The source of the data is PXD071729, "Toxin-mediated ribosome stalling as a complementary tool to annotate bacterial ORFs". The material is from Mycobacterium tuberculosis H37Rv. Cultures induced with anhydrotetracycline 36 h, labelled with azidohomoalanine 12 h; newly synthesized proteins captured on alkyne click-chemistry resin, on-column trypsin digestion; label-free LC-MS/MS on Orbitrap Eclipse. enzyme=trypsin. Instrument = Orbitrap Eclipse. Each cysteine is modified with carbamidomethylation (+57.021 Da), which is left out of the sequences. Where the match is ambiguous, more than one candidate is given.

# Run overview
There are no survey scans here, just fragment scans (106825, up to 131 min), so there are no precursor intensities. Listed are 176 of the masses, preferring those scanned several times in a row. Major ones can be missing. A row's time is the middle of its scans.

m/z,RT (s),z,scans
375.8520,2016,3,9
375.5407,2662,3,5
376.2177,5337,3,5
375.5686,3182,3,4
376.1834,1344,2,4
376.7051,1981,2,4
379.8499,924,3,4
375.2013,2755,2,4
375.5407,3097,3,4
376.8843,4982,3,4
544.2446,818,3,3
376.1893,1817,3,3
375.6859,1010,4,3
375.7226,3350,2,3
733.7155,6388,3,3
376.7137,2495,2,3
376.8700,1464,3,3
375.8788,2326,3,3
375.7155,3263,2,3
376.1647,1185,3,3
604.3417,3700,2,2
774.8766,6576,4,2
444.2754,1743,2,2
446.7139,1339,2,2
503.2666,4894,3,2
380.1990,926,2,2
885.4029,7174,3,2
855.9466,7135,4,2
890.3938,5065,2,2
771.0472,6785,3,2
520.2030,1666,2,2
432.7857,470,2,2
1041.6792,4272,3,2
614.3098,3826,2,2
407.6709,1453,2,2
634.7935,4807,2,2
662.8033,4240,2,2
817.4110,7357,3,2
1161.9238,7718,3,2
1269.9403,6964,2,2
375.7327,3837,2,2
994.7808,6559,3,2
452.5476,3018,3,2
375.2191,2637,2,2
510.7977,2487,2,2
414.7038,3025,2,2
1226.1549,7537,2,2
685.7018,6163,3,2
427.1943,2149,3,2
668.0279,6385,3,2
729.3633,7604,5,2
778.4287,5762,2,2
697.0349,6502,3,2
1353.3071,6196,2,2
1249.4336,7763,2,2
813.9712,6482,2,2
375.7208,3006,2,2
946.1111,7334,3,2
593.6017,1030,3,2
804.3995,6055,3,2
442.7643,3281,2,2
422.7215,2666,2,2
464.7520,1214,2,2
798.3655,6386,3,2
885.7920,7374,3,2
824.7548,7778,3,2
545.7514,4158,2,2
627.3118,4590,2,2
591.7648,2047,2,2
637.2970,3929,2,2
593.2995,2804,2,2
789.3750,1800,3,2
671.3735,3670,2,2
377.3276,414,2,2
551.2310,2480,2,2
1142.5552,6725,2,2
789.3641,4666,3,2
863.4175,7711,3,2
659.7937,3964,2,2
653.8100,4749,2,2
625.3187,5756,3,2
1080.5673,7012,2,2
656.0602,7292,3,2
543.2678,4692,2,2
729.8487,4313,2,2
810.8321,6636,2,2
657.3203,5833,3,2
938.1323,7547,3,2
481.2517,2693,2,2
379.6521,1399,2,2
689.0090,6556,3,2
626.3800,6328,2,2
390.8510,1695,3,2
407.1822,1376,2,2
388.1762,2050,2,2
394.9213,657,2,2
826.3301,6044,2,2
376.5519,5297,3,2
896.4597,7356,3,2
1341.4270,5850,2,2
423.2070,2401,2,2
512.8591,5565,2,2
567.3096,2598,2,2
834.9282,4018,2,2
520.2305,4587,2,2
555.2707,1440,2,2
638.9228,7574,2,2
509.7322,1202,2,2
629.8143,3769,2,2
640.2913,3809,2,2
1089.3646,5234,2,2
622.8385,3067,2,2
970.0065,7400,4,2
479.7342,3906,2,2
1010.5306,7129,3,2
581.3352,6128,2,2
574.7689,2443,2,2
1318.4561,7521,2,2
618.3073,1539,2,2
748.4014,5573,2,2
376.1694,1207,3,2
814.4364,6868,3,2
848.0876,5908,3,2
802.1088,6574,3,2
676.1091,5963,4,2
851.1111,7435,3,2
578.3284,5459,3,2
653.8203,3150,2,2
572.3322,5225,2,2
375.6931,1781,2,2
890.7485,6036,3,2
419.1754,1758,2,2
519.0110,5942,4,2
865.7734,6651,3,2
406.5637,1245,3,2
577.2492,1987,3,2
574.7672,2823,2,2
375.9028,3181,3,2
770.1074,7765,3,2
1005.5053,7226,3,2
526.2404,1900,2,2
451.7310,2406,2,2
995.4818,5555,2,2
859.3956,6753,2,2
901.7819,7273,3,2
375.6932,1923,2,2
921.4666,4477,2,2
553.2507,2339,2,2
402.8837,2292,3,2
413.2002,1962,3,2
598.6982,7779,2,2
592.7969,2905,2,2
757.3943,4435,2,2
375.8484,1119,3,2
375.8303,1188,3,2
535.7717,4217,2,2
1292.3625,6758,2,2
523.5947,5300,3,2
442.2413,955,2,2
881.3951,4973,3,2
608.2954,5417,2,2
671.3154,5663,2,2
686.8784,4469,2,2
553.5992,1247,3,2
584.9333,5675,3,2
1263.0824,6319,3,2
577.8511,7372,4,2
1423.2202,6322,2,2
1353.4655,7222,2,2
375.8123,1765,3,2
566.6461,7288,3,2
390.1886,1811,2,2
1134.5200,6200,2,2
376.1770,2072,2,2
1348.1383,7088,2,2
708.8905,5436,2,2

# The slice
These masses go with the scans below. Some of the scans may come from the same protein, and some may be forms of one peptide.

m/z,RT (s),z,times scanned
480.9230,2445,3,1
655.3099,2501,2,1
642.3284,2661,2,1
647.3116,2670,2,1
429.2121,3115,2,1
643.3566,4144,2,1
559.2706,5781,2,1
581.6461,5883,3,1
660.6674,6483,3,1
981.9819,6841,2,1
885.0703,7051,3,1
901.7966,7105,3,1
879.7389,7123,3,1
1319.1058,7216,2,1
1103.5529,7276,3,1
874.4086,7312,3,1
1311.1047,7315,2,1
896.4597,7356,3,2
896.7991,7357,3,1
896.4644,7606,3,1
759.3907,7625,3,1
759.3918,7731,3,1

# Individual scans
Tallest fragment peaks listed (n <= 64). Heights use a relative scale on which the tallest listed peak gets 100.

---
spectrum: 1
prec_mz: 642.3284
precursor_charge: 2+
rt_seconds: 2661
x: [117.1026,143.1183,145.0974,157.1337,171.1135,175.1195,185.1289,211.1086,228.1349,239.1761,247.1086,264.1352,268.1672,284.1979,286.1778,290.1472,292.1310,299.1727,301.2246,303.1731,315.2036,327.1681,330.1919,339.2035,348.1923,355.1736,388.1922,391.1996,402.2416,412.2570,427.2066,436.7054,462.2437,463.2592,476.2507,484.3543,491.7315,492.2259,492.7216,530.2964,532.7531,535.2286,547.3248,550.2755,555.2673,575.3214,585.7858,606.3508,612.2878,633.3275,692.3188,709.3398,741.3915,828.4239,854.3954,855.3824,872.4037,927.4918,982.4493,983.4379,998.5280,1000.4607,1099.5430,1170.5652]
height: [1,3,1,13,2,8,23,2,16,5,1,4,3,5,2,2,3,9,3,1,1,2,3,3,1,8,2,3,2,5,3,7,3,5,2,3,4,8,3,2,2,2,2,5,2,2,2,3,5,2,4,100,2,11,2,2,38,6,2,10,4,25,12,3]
What it could be:
- IAVQYPGQHDR (99%)
Peak labels: int AV-CO 143.1183, a2 157.1337, int AV 171.1135, y1 175.1195, b2 185.1289, int VQ 228.1349, int QY-CO 264.1352, b3 284.1979, y2 290.1472, int QY 292.1310, int AVQ 299.1727, y6 2+ 355.1736, int VQY 391.1996, b4 412.2570, y3 427.2066, y7 2+ 436.7054, y8-H2O 2+ 491.7315, y8-NH3 2+ 492.2259, int PGQHD 535.2286, a5 547.3248, y9 2+ 550.2755, y4 555.2673, b5 575.3214, y10 2+ 585.7858, y5 612.2878, parent-H2O 2+ 633.3275, y6-NH3 692.3188, y6 709.3398, y7-H2O 854.3954, y7-NH3 855.3824, y7 872.4037, y8-H2O 982.4493, y8-NH3 983.4379, y8 1000.4607, y10 1170.5652
Probably co-isolated: ALTAVSDQTHIK [z=2] - b3 286.1778, y6 741.3915, y7 828.4239, y8 927.4918, y9 998.5280

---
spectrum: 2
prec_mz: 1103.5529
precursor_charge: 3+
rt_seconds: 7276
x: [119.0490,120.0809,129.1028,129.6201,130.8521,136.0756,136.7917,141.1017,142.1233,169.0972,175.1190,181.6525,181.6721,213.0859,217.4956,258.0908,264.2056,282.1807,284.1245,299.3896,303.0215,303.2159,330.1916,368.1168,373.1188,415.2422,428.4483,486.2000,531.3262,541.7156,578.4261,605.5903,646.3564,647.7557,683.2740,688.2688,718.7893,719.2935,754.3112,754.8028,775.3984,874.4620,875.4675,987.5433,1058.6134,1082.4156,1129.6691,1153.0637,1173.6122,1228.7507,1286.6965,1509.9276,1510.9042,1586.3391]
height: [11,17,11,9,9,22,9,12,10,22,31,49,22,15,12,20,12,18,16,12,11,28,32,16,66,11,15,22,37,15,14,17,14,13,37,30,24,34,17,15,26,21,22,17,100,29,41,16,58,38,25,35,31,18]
What it could be:
- DDHPTHYSEPDAAAAGYPALVAPLTFLAIAGR selected as M+1 (90%)
Peak labels: Imm-F 120.0809, Imm-Y 136.0756, y1 175.1190, int PAL 282.1807, int PDA 284.1245, b3 368.1168, b9 2+ 541.7156, b11 2+ 647.7557, b12 2+ 683.2740, b13 2+ 718.7893, b13 2+ M+1 719.2935, b14 2+ 754.3112, b9 1082.4156, y11 1129.6691, y12 1228.7507, y15 1509.9276

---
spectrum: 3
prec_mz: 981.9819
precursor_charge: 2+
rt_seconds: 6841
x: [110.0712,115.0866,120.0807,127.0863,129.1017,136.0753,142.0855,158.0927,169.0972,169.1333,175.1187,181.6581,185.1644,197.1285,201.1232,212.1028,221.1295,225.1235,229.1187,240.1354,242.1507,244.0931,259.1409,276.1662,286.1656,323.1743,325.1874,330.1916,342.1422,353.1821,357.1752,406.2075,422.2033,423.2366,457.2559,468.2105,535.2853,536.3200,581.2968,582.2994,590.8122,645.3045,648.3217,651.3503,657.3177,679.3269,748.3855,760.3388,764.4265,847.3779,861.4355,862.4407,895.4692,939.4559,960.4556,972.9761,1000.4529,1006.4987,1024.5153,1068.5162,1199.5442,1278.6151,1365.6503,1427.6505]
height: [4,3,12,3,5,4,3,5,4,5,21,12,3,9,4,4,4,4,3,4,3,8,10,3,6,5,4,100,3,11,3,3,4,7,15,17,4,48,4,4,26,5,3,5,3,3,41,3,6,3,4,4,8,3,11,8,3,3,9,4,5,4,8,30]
What it could be:
- [-17.0265]-QLQDLSDREMLDLFTR (99%)
Peak labels: Imm-F 120.0807, y1-NH3 158.0927, y1 175.1187, a2 197.1285, int LS 201.1232, b2 225.1235, int DL 229.1187, int LQ 242.1507, int QD 244.0931, y2-NH3 259.1409, y2 276.1662, a3 325.1874, b3 353.1821, int LQD 357.1752, y3-NH3 406.2075, y3 423.2366, b4 468.2105, y4 536.3200, b5 581.2968, y9-NH3 2+ 582.2994, y9 2+ 590.8122, y10 2+ 648.3217, y5 651.3503, y12 2+ 748.3855, y6 764.4265, y7 895.4692, b8 939.4559, parent-H2O 2+ 972.9761, y8-H2O 1006.4987, y8 1024.5153, b10 1199.5442, y10-NH3 1278.6151, y11-NH3 1365.6503, b12 1427.6505

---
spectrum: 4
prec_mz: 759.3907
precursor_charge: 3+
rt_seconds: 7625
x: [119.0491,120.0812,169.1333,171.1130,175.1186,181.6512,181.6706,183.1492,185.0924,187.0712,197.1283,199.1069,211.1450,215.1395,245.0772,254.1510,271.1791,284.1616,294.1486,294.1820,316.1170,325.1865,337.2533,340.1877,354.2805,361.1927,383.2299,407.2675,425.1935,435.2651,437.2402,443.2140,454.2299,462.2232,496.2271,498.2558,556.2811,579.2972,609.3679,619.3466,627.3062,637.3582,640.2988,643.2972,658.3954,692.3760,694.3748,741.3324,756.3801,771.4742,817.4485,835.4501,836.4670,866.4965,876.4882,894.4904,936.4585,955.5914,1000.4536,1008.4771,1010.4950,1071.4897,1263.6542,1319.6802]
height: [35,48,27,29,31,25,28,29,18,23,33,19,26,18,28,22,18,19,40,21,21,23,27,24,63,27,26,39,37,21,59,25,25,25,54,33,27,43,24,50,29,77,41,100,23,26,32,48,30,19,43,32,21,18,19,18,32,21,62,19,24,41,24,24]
What it could be:
- SGLPPLESIPTLADEIFAMM[+15.9949]K (95%)
Peak labels: Imm-F 120.0812, y2 294.1486, int ADE 316.1170, int PLE 340.1877, y3-CH4SO 361.1927, int PTLA 383.2299, y3 425.1935, int PPLE 437.2402, y7 2+ 443.2140, y4 496.2271, int PTLAD 498.2558, y5-CH4SO 579.2972, int PPLESI 637.3582, y5 643.2972, b7 694.3748, y6 756.3801, a9 866.4965, b9-H2O 876.4882, b9 894.4904, y8 1000.4536, y9 1071.4897

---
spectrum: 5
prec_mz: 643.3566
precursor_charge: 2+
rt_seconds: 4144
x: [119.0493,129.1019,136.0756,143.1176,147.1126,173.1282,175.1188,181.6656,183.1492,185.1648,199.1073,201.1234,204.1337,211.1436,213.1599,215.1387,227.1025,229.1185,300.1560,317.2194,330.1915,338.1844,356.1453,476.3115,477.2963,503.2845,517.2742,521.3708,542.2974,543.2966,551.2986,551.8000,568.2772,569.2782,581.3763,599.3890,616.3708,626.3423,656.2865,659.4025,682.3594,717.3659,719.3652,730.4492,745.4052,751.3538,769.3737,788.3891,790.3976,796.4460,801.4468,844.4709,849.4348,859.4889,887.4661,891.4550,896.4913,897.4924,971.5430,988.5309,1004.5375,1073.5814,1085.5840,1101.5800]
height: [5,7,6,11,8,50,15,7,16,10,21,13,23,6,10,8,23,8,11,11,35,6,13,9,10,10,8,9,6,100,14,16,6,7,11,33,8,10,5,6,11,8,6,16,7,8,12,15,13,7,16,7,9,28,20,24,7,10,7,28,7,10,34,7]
What it could be:
- TVPEEAQTLIGK (99%)
Peak labels: y1-H2O 129.1019, y1 147.1126, a2 173.1282, b2 201.1234, y2 204.1337, y3 317.2194, int PEE 356.1453, y10 2+ 543.2966, int PEEAQT 656.2865, y6 659.4025, y7 730.4492, y8 859.4889, y9 988.5309, y10 1085.5840

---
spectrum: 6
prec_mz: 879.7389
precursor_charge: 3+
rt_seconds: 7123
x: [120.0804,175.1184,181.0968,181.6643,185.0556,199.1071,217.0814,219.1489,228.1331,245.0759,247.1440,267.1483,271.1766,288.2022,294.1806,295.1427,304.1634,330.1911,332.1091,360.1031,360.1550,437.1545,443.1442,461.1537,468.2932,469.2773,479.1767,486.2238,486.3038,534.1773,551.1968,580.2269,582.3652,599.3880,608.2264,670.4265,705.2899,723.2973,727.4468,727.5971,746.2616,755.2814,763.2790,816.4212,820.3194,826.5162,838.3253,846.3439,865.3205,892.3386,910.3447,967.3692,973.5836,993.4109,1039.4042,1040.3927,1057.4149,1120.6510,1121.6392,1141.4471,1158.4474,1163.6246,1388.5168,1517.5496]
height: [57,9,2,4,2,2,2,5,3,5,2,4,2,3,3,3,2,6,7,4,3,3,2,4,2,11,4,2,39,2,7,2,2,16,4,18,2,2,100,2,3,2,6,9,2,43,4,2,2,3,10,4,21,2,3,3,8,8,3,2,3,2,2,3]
What it could be:
- M[+15.9949]TGMNPDFFTDDEFFVGALPTLR (60%)
- MTGM[+15.9949]NPDFFTDDEFFVGALPTLR (40%)
Peak labels, taking the likeliest candidate: Imm-F 120.0804, y1 175.1184, int PT-H2O 181.0968, int PT 199.1071, int TD 217.0814, int FV-CO 219.1489, int VGA 228.1331, int DE 245.0759, int FV 247.1440, int FF-CO 267.1483, y2-NH3 271.1766, y2 288.2022, int FF 295.1427, int FVG 304.1634, int TDD 332.1091, int DDE 360.1031, int PDF 360.1550, b4 437.1545, int TDDE 461.1537, y4-H2O 468.2932, y4-NH3 469.2773, int FTDD 479.1767, y4 486.3038, b5 551.1968, y5-NH3 582.3652, y5 599.3880, y6 670.4265, int PDFFTD 723.2973, y7 727.4468, b7 763.2790, y8 826.5162, b8-CH4SO 846.3439, b8-H2O 892.3386, b8 910.3447, y9 973.5836, b9-CH4SO 993.4109, b9-H2O 1039.4042, b9-NH3 1040.3927, b9 1057.4149, y10 1120.6510, b10-NH3 1141.4471, b10 1158.4474, b12 1388.5168, b13 1517.5496

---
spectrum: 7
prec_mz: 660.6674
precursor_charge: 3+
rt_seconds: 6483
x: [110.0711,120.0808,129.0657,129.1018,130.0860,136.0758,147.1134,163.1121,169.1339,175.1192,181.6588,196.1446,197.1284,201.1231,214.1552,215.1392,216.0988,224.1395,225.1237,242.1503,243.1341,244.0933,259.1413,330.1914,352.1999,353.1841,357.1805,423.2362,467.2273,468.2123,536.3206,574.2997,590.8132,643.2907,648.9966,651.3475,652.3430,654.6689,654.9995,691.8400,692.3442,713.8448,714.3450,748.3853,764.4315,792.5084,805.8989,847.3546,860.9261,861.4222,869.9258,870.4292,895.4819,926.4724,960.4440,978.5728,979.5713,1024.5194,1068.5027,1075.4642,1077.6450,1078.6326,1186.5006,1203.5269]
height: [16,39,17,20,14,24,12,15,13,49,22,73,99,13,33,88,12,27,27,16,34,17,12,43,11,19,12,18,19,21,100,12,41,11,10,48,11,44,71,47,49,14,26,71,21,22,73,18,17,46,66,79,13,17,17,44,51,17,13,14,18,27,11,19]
Compared with scan 3, this peptide measures about 17.03 Da heavier. The peaks in common include that scan's y1, y3, y4, y5, y6, y8, y9 2+ and y12 2+. Moved by the same mass: scan 3's b2 to 242.1503.
What it could be:
- QLQDLSDREMLDLFTR (99%)
Peak labels: Imm-F 120.0808, y1 175.1192, int LS 201.1231, a2 214.1552, int QD-CO 216.0988, b2-H2O 224.1395, b2-NH3 225.1237, b2 242.1503, int QD 244.0933, y2-NH3 259.1413, b3-H2O 352.1999, b3-NH3 353.1841, int LQD 357.1805, y3 423.2362, b4-H2O 467.2273, b4-NH3 468.2123, y4 536.3206, y9 2+ 590.8132, y5 651.3475, parent-H2O 3+ 654.6689, parent-NH3 3+ 654.9995, y11 2+ 691.8400, y11 2+ M+1 692.3442, y12 2+ 748.3853, y6 764.4315, y13 2+ 805.8989, y14-H2O 2+ 860.9261, y14-NH3 2+ 861.4222, y14 2+ 869.9258, y14 2+ M+1 870.4292, y15 2+ 926.4724, y8 1024.5194, b9-NH3 1068.5027

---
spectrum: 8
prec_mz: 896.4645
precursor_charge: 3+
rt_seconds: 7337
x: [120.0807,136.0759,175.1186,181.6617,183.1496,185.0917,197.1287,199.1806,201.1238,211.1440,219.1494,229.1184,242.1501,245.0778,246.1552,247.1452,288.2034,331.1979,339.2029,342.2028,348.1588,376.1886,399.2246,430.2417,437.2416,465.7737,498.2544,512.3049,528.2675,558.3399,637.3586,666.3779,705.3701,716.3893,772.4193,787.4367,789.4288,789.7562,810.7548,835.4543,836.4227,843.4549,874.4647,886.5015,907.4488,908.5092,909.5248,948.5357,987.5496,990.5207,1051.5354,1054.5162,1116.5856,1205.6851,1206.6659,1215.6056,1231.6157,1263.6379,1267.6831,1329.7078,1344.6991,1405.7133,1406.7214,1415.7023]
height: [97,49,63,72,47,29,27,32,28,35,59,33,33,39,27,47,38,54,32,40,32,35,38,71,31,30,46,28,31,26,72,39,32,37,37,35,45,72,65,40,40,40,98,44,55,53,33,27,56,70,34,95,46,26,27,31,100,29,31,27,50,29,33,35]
Relative to scan 4, this peptide measures about 411.22 Da heavier. Shifted by that mass: scan 4's y2 to 705.3701 (y6 here), y3 to 836.4227 (y7 here), y4 to 907.4488 (y8 here), y5 to 1054.5162 (y9 here).
What it could be:
- SGLPPLESIPTLADEIFAMM[+15.9949]KPSAR (85%)
Peak labels: Imm-F 120.0807, y1 175.1186, y2 246.1552, int SIPT 399.2246, y4 430.2417, int PPLE 437.2416, int PTLAD 498.2544, y5 558.3399, int PPLESI 637.3586, y6 705.3701, y22 3+ 810.7548, y7 836.4227, y8-CH4SO 843.4549, y8 907.4488, y9-CH4SO 990.5207, y9 1054.5162, b12 1205.6851, y22 2+ 1215.6056, y23-NH3 2+ 1263.6379
Probably co-isolated: LLDVAPGIAIVDEAYGEFSSQPSAVSLVEEYPSK [z=4] - y3 331.1979, b3 342.2028, b5 512.3049, b7 666.3779, y9 1051.5354, y13 1405.7133

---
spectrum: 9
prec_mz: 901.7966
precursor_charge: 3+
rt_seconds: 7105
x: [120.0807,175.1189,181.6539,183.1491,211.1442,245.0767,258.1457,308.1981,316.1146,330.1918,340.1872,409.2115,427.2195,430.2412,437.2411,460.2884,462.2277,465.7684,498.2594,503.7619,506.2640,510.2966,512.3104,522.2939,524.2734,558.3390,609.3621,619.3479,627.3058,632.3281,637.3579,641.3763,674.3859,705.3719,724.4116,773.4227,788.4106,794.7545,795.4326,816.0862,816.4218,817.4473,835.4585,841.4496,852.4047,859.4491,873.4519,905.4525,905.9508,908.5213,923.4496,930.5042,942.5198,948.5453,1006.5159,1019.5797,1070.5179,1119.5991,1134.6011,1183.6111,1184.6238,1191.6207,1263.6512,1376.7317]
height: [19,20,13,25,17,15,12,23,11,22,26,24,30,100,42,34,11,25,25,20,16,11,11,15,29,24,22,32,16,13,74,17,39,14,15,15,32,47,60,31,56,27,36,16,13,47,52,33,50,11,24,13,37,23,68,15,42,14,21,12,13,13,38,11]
Against scan 8, this peptide measures about 16.00 Da heavier. Shared peaks include that scan's y1, y4, y5 and y6. Shifted by that mass, divided by the ion's charge: that scan's y7 to 852.4047, y8 to 923.4496, y9 to 1070.5179, y22 3+ to 816.0862.
What it could be:
- SGLPPLESIPTLADEIFAM[+15.9949]M[+15.9949]KPSAR (90%)
Peak labels: Imm-F 120.0807, y1 175.1189, b3 258.1457, y4 430.2412, y8 2+ 462.2277, y5 558.3390, y6-CH4SO 641.3763, y6 705.3719, y7-CH4SO 788.4106, y22 3+ 816.0862, y22 3+ M+1 816.4218, y7 852.4047, y8-CH4SO 859.4491, y16-CH4SO 2+ 873.4519, y16 2+ 905.4525, y16 2+ M+1 905.9508, y8 923.4496, y9-CH4SO 1006.5159, y9 1070.5179, y10-CH4SO 1119.5991, y10 1183.6111, y10 M+1 1184.6238

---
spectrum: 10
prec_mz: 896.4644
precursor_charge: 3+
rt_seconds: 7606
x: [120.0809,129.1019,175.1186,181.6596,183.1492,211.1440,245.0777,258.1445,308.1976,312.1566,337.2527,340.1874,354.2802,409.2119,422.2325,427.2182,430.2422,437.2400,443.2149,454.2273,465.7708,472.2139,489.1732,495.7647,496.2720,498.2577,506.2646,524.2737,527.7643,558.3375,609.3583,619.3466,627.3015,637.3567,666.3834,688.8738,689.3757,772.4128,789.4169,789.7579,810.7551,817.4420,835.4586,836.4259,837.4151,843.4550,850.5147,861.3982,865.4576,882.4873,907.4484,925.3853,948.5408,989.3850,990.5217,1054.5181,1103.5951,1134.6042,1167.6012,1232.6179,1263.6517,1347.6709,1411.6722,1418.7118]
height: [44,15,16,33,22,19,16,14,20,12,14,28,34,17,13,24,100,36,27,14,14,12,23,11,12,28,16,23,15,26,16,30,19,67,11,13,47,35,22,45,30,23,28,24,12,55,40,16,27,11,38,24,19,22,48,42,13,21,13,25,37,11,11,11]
Same precursor as scan 8, but 4 min later. A modification may sit on another residue here, which would move the fragments between the two sites. Shared peaks include that scan's y1, y4, y5, y8, y9 and y22 3+.
What it could be:
- SGLPPLESIPTLADEIFAM[+15.9949]MKPSAR (85%)
Peak labels: Imm-F 120.0809, y1 175.1186, b3 258.1445, int LPP 308.1976, int PLE 340.1874, y8-CH4SO 2+ 422.2325, int PLES 427.2182, y4 430.2422, int PPLE 437.2400, y8 2+ 454.2273, y9-CH4SO 2+ 495.7647, int PTLAD 498.2577, int PPLES 524.2737, y9 2+ 527.7643, y5 558.3375, int PTLADE 627.3015, int PPLESI 637.3567, y6 689.3757, y7-CH4SO 772.4128, y22 3+ 810.7551, y8-CH4SO 843.4550, y8 907.4484, y9-CH4SO 990.5217, y9 1054.5181, y10 1167.6012, y23-NH3 2+ 1263.6517, y12-CH4SO 1347.6709, y12 1411.6722, y13-CH4SO 1418.7118

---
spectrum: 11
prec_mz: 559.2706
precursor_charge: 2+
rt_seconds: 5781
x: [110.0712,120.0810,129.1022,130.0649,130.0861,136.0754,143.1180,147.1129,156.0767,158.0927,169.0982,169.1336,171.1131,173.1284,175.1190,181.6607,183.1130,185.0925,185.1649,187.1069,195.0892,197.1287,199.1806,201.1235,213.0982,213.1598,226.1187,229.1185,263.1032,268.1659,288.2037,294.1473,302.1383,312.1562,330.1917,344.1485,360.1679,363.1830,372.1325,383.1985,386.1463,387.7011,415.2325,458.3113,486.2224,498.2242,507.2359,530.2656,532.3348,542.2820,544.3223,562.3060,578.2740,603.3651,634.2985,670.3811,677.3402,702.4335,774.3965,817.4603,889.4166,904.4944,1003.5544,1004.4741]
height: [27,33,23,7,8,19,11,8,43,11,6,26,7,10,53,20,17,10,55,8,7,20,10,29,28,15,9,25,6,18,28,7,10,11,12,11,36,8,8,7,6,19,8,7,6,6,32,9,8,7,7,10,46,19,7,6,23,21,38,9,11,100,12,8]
What it could be:
- IDDPVAFFGH (99%)
Peak labels: Imm-H 110.0712, Imm-F 120.0810, y1 156.0767, y2-H2O 195.0892, a2 201.1235, y2 213.0982, b2 229.1185, int PVA 268.1659, int DPV 312.1562, b3 344.1485, y3 360.1679, y7 2+ 387.7011, int PVAF 415.2325, y4 507.2359, int PVAFF 562.3060, y5 578.2740, y6 677.3402, y7 774.3965, y8 889.4166

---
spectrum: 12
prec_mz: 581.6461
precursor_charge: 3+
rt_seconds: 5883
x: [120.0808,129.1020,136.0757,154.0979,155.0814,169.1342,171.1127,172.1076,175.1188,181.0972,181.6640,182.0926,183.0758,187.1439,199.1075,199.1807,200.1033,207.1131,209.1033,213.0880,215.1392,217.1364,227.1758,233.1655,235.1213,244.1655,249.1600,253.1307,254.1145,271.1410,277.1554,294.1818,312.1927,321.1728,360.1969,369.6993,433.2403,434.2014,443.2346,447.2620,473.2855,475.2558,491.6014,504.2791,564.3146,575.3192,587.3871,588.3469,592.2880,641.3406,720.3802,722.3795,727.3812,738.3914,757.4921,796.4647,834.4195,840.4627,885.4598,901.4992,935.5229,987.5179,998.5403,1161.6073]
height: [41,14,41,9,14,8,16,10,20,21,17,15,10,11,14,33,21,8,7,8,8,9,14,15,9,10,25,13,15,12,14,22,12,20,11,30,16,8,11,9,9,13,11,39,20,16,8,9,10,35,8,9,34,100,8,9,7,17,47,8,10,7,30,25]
What it could be:
- QAAPTLYIFPHAGGTAK (99%)
Peak labels: Imm-F 120.0808, y1-H2O 129.1020, Imm-Y 136.0757, int PT-CO 171.1127, a2 172.1076, int PT-H2O 181.0972, b2-H2O 182.0926, b2-NH3 183.0758, int TL-CO 187.1439, int PT 199.1075, b2 200.1033, int HA 209.1033, int TL 215.1392, int PH 235.1213, int LY-CO 249.1600, b3-H2O 253.1307, b3-NH3 254.1145, b3 271.1410, int LY 277.1554, int PTL-H2O 294.1818, int PTL 312.1927, y7 2+ 321.1728, y8 2+ 369.6993, y5 433.2403, y9 2+ 443.2346, int PTLY 475.2558, y14 3+ 491.6014, y6 504.2791, b6-H2O 564.3146, y7 641.3406, y8-H2O 720.3802, b7-H2O 727.3812, y8 738.3914, b8-H2O 840.4627, y9 885.4598, y10 998.5403, y11 1161.6073

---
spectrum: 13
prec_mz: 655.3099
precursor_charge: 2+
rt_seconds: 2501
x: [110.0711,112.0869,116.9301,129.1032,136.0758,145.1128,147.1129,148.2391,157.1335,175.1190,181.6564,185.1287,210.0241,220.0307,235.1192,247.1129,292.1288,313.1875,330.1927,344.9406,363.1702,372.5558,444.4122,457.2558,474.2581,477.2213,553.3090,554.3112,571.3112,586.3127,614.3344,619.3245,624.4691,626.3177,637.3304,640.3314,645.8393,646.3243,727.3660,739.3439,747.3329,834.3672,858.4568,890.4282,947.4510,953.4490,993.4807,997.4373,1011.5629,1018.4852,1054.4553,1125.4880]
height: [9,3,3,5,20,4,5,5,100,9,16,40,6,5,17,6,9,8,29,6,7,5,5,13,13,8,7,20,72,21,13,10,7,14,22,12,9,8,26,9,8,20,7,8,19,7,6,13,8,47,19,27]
What it could be:
- AIAGYSCP[+15.9949]PETK (45%)
Peak labels: y1-H2O 129.1032, Imm-Y 136.0758, y1 147.1129, a2 157.1335, b2 185.1287, int AGY 292.1288, b4 313.1875, y4 474.2581, y6 747.3329, y7 834.3672, y8 997.4373, y9 1054.4553, y10 1125.4880

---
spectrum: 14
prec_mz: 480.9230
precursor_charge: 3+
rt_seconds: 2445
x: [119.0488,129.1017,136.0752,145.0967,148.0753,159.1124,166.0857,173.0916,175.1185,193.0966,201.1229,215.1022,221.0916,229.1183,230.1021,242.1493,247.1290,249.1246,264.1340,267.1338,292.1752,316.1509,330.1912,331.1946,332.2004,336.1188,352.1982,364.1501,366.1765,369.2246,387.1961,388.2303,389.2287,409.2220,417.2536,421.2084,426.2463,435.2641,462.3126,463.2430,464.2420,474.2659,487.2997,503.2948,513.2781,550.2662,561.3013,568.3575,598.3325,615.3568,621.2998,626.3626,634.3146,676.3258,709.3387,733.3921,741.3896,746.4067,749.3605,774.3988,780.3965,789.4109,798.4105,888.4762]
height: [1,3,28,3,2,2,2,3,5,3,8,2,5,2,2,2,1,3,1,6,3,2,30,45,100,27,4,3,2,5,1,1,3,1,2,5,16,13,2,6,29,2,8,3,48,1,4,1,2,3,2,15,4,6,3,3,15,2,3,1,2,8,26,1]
What it could be:
- RIAVQYPGQHDR selected as M+1 (35%)
Peak labels: Imm-Y 136.0752, y1 175.1185, y9 2+ 550.2662, b5 568.3575, y6 709.3387

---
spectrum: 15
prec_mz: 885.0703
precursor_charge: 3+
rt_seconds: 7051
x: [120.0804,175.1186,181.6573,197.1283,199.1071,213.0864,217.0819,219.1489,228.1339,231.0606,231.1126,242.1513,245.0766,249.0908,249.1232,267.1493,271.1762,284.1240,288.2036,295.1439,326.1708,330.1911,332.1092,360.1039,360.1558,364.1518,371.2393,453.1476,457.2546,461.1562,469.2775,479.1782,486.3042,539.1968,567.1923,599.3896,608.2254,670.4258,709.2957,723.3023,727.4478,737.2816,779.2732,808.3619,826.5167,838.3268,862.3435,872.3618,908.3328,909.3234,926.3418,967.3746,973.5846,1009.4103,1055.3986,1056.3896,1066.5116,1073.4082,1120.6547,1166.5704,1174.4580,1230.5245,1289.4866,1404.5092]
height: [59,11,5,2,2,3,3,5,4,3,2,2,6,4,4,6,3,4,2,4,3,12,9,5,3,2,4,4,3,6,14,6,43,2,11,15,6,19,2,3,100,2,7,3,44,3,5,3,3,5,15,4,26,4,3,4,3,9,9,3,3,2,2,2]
What it could be:
- M[+15.9949]TGM[+15.9949]NPDFFTDDEFFVGALPTLR (99%)
Peak labels: Imm-F 120.0804, y1 175.1186, int PT 199.1071, int PD 213.0864, int TD 217.0819, int VGA 228.1339, int DD 231.0606, int FT-H2O 231.1126, int GAL 242.1513, int DE 245.0766, b2 249.0908, int FT 249.1232, int FF-CO 267.1493, y2-NH3 271.1762, y2 288.2036, int FF 295.1439, int TDD 332.1092, int DDE 360.1039, int PDF 360.1558, int FTD 364.1518, y3-H2O 371.2393, b4 453.1476, y4-NH3 469.2775, int FTDD 479.1782, y4 486.3042, a5 539.1968, b5 567.1923, y5 599.3896, y6 670.4258, int PDFFTD 723.3023, y7 727.4478, b7 779.2732, y8 826.5167, b8-CH4SO 862.3435, b8-H2O 908.3328, b8 926.3418, y9 973.5846, b9-CH4SO 1009.4103, b9-H2O 1055.3986, b9-NH3 1056.3896, b9 1073.4082, y10 1120.6547, b10 1174.4580, b11 1289.4866, b12 1404.5092

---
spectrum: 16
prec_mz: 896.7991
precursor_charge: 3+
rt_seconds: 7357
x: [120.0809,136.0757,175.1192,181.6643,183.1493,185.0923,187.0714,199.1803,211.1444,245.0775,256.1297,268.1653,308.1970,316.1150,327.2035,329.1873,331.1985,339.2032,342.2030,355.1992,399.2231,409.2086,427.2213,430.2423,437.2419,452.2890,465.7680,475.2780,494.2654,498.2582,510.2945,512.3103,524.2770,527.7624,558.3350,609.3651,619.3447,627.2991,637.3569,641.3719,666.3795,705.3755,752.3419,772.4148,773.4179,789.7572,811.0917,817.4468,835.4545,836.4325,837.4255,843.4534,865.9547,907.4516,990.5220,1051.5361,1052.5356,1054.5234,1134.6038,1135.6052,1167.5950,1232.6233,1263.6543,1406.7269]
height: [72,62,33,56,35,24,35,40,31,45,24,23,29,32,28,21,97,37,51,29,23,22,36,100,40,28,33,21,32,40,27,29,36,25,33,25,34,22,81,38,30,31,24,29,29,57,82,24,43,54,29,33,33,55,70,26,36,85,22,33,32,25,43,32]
What it could be:
- SGLPPLESIPTLADEIFAMM[+15.9949]KPSAR selected as M+1 (80%)
- SGLPPLESIPTLADEIFAM[+15.9949]MKPSAR selected as M+1 (5%)
Peak labels, taking the likeliest candidate: Imm-F 120.0809, y1 175.1192, int PSA 256.1297, int GLP 268.1653, int LPP 308.1970, int ADE 316.1150, a4 327.2035, b4 355.1992, int SIPT 399.2231, int PLES 427.2213, y4 430.2423, int PPLE 437.2419, int PTLAD 498.2582, int PPLES 524.2770, y9 2+ 527.7624, y5 558.3350, int PTLADE 627.2991, int PPLESI 637.3569, y6-CH4SO 641.3719, y6 705.3755, y7-CH4SO 772.4148, y7-CH4SO M+1 773.4179, y8-CH4SO 843.4534, y8 907.4516, y9-CH4SO 990.5220, y9 1054.5234, y10 1167.5950, y23-NH3 2+ 1263.6543

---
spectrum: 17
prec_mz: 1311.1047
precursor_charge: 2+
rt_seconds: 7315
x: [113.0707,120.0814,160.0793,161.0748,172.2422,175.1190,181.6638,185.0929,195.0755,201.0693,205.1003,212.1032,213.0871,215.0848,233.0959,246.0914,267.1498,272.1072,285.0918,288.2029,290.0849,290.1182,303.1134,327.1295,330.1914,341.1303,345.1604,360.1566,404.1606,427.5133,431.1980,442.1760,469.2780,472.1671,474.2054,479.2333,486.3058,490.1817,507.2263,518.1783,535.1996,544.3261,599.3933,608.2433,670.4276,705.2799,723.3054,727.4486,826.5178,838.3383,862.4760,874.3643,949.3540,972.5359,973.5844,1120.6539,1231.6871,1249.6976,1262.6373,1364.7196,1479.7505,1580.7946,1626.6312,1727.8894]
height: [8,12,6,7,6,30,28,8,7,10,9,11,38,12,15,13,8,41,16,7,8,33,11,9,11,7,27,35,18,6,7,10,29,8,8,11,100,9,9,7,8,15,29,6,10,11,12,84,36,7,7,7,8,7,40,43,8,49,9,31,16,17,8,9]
Relative to scan 15, the neutral mass is about 31.99 Da lighter. Shared peaks include that scan's y2, y4, y5, y6, y7, y8, y9 and y10. Moved by the same mass: that scan's b5 to 535.1996.
What it could be:
- MTGMNPDFFTDDEFFVGALPTLR (99%)
Peak labels: Imm-F 120.0814, y1 175.1190, int PD-CO 185.0929, a2 205.1003, int NP 212.1032, int PD 213.0871, b2-H2O 215.0848, b2 233.0959, int MN 246.0914, b3-H2O 272.1072, y2 288.2029, b3 290.1182, int GMN 303.1134, int NPD 327.1295, int PDF 360.1566, int TGMN 404.1606, y4-NH3 469.2780, y4 486.3058, int PDFF 507.2263, b5-NH3 518.1783, b5 535.1996, y5 599.3933, y6 670.4276, int PDFFTD 723.3054, y7 727.4486, y8 826.5178, y9 973.5844, y10 1120.6539, y11-H2O 1231.6871, y11 1249.6976, y12 1364.7196, y13 1479.7505, y14 1580.7946, y15 1727.8894

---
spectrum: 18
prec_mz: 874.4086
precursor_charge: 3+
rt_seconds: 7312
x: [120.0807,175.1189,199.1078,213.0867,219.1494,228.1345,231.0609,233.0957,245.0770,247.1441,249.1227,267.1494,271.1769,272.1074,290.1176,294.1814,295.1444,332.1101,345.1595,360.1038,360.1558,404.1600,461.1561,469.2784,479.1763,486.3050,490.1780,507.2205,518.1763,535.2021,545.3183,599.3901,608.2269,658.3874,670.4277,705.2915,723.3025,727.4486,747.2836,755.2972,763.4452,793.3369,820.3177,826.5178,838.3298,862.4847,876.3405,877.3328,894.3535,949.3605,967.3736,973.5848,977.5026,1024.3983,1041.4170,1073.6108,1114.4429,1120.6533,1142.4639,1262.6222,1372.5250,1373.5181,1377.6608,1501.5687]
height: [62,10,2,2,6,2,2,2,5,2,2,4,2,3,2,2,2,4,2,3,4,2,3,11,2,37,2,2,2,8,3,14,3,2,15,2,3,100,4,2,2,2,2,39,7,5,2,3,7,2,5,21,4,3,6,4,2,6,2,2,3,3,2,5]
The same neutral mass as scan 17, at another charge and at about the same time. The peaks in common include that scan's y1, y4, y5, y6, y7, y8, y9 and y10.
What it could be:
- MTGMNPDFFTDDEFFVGALPTLR (99%)
Peak labels: Imm-F 120.0807, y1 175.1189, int PT 199.1078, int PD 213.0867, int FV-CO 219.1494, int VGA 228.1345, int DD 231.0609, b2 233.0957, int DE 245.0770, int FV 247.1441, int FT 249.1227, int FF-CO 267.1494, y2-NH3 271.1769, b3-H2O 272.1074, b3 290.1176, int FF 295.1444, int TDD 332.1101, int DDE 360.1038, int PDF 360.1558, int TGMN 404.1600, int TDDE 461.1561, y4-NH3 469.2784, int FTDD 479.1763, y4 486.3050, b5-NH3 518.1763, b5 535.2021, y5 599.3901, y6 670.4277, int PDFFTD 723.3025, y7 727.4486, b7 747.2836, y8 826.5178, b8-H2O 876.3405, b8-NH3 877.3328, b8 894.3535, y9 973.5848, b9-NH3 1024.3983, b9 1041.4170, y10 1120.6533, b10 1142.4639, b12 1372.5250, b12 M+1 1373.5181, b13 1501.5687

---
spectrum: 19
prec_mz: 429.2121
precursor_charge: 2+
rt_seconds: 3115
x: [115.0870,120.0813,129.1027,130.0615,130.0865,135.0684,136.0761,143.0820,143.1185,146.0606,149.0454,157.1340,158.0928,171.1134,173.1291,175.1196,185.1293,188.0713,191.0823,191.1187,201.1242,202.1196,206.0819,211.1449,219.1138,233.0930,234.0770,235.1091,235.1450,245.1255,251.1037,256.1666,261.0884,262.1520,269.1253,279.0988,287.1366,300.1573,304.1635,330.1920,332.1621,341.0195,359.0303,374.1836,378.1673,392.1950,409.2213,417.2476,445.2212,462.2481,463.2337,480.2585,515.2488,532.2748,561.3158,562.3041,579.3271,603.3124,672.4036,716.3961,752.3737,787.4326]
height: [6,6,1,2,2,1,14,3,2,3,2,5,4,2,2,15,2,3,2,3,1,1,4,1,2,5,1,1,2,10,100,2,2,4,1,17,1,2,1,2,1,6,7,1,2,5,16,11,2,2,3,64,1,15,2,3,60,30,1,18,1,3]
What it could be:
- DYVAFSR (99%)
Peak labels: Imm-F 120.0813, Imm-Y 136.0761, int VA-CO 143.1185, y1-NH3 158.0928, int VA 171.1134, y1 175.1196, int AF-CO 191.1187, int AF 219.1138, int FS 235.1091, y2-NH3 245.1255, a2 251.1037, b2-H2O 261.0884, y2 262.1520, b2 279.0988, b3 378.1673, y3-NH3 392.1950, y3 409.2213, y4-H2O 462.2481, y4-NH3 463.2337, y4 480.2585, y5-H2O 561.3158, y5-NH3 562.3041, y5 579.3271

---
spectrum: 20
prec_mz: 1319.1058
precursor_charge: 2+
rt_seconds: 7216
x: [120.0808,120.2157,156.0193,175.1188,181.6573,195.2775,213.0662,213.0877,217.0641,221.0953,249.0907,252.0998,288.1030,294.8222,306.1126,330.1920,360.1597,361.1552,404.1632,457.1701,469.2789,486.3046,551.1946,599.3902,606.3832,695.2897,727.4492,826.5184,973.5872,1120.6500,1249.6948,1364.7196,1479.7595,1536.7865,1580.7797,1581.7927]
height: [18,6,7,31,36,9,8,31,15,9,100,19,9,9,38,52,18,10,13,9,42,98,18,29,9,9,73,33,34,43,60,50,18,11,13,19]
Relative to scan 15, this peptide measures about 15.99 Da lighter. Recurring here: scan 15's b2, y1, y4, y5, y7, y8, y9 and y10. Moved by the same mass: scan 15's b5 to 551.1946.
What it could be:
- M[+15.9949]TGMNPDFFTDDEFFVGALPTLR (95%)
Peak labels: Imm-F 120.0808, y1 175.1188, int PD 213.0877, a2 221.0953, b2 249.0907, b3-H2O 288.1030, b3 306.1126, int TGMN 404.1632, y4-NH3 469.2789, y4 486.3046, b5 551.1946, y5 599.3902, y7 727.4492, y8 826.5184, y9 973.5872, y10 1120.6500, y11 1249.6948, y12 1364.7196, y13 1479.7595, y14 1580.7797, y14 M+1 1581.7927

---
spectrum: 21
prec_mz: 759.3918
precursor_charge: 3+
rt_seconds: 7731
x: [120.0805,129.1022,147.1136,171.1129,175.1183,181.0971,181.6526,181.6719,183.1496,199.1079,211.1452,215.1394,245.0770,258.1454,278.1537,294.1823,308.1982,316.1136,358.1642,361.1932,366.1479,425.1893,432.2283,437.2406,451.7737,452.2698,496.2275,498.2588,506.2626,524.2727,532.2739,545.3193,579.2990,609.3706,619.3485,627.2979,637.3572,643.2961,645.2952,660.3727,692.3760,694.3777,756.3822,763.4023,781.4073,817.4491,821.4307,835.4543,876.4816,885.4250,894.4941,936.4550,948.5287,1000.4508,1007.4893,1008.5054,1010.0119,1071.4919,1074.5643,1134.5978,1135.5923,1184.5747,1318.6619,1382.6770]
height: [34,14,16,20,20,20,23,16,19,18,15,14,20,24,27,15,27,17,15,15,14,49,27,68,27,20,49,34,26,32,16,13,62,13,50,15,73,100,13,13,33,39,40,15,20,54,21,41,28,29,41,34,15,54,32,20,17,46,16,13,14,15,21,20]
The same precursor as scan 4, but 2 min later. A modification may sit on another residue here, which would move the fragments between the two sites. The peaks in common include that scan's b7, b9, y3, y4, y5, y6, y8 and y9.
What it could be:
- SGLPPLESIPTLADEIFAM[+15.9949]MK (90%)
- SGLPPLESIPTLADEIFAMM[+15.9949]K (5%)
Peak labels, taking the likeliest candidate: Imm-F 120.0805, y1-H2O 129.1022, y1 147.1136, b3 258.1454, y2 278.1537, int LPP 308.1982, int ADE 316.1136, int DEI 358.1642, y3-CH4SO 361.1932, int FAM[+15.9949] 366.1479, y3 425.1893, y4-CH4SO 432.2283, int PPLE 437.2406, y4 496.2275, int PTLAD 498.2588, int PPLES 524.2727, y5-CH4SO 579.2990, int PTLADE 627.2979, int PPLESI 637.3572, y5 643.2961, b7 694.3777, y6 756.3822, b8-H2O 763.4023, b8 781.4073, y7-CH4SO 821.4307, b9-H2O 876.4816, y7 885.4250, b9 894.4941, y8-CH4SO 936.4550, y8 1000.4508, y9-CH4SO 1007.4893, y18 2+ 1010.0119, y9 1071.4919, y10 1184.5747, y12 1382.6770

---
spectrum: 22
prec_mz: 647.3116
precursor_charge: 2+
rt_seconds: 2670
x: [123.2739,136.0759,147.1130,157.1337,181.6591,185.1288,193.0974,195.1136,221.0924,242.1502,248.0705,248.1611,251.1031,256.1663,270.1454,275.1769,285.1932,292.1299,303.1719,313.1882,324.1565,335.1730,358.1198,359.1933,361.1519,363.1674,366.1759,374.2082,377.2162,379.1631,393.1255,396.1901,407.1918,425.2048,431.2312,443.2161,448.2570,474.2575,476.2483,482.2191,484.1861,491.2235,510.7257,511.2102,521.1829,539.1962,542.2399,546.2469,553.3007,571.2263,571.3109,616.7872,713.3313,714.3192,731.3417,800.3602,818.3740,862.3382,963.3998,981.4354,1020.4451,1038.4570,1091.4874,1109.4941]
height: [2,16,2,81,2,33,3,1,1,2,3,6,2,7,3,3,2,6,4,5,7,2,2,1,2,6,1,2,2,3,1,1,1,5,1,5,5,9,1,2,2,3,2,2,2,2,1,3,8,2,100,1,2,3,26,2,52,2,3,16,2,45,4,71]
What it could be:
- AIAGYSCPPETK (99%)
Peak labels: Imm-Y 136.0759, y1 147.1130, a2 157.1337, b2 185.1288, int GY-CO 193.0974, int PP 195.1136, int GY 221.0924, int IAG 242.1502, int SC 248.0705, y2 248.1611, int YS 251.1031, b3 256.1663, a4 285.1932, int AGY 292.1299, b4 313.1882, int PPE 324.1565, y3-H2O 359.1933, y6 2+ 366.1759, int AGYS 379.1631, int PPET 425.2048, a5 448.2570, y4 474.2575, b5 476.2483, y8-H2O 2+ 482.2191, int CPPE 484.1861, y8 2+ 491.2235, y9-H2O 2+ 510.7257, y10-H2O 2+ 546.2469, y5-H2O 553.3007, y5 571.3109, y6-H2O 713.3313, y6-NH3 714.3192, y6 731.3417, y7-H2O 800.3602, y7 818.3740, y8 981.4354, y9-H2O 1020.4451, y9 1038.4570, y10-H2O 1091.4874, y10 1109.4941

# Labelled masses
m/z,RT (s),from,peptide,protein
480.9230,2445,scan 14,RIAVQYPGQHDR selected as M+1 (only a guess),"tesA, if the peptide is right"
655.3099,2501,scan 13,AIAGYSCP[+15.9949]PETK (only a guess),"tesA, if the peptide is right"
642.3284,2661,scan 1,IAVQYPGQHDR,tesA
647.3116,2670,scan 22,AIAGYSCPPETK,tesA
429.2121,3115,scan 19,DYVAFSR,tesA
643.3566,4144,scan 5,TVPEEAQTLIGK,Rv0504c
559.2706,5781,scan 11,IDDPVAFFGH,tesA
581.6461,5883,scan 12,QAAPTLYIFPHAGGTAK,tesA
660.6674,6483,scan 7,QLQDLSDREMLDLFTR,tesA
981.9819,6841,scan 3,[-17.0265]-QLQDLSDREMLDLFTR,tesA
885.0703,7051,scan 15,M[+15.9949]TGM[+15.9949]NPDFFTDDEFFVGALPTLR,tesA
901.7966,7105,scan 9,SGLPPLESIPTLADEIFAM[+15.9949]M[+15.9949]KPSAR,tesA
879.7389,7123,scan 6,M[+15.9949]TGMNPDFFTDDEFFVGALPTLR (site uncertain),tesA
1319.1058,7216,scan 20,M[+15.9949]TGMNPDFFTDDEFFVGALPTLR,tesA
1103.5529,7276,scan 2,DDHPTHYSEPDAAAAGYPALVAPLTFLAIAGR selected as M+1,Rv0504c
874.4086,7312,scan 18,MTGMNPDFFTDDEFFVGALPTLR,tesA
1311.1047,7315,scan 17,MTGMNPDFFTDDEFFVGALPTLR,tesA
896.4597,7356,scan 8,SGLPPLESIPTLADEIFAMM[+15.9949]KPSAR,tesA
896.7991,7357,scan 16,SGLPPLESIPTLADEIFAMM[+15.9949]KPSAR selected as M+1 (site uncertain),tesA
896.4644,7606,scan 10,SGLPPLESIPTLADEIFAM[+15.9949]MKPSAR,tesA
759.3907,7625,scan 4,SGLPPLESIPTLADEIFAMM[+15.9949]K,tesA
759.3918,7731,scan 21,SGLPPLESIPTLADEIFAM[+15.9949]MK (site uncertain),tesA

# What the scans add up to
- Scans 1, 3, 4, 6, 7, 8, 9, 10, 11, 12, 15, 16, 17, 18, 19, 20, 21 and 22: 9 peptides of Thioesterase TesA (tesA, P9WQD5). These scans cover residues 26-49, 58-103, 142-180 and 184-195 of its 261 residues. Scans 13 and 14 may belong here too.
- Scans 2 and 5: 2 peptides of UPF0336 protein Rv0504c (Rv0504c, P9WFK3). These scans cover residues 2-13 and 37-68 of its 166 residues.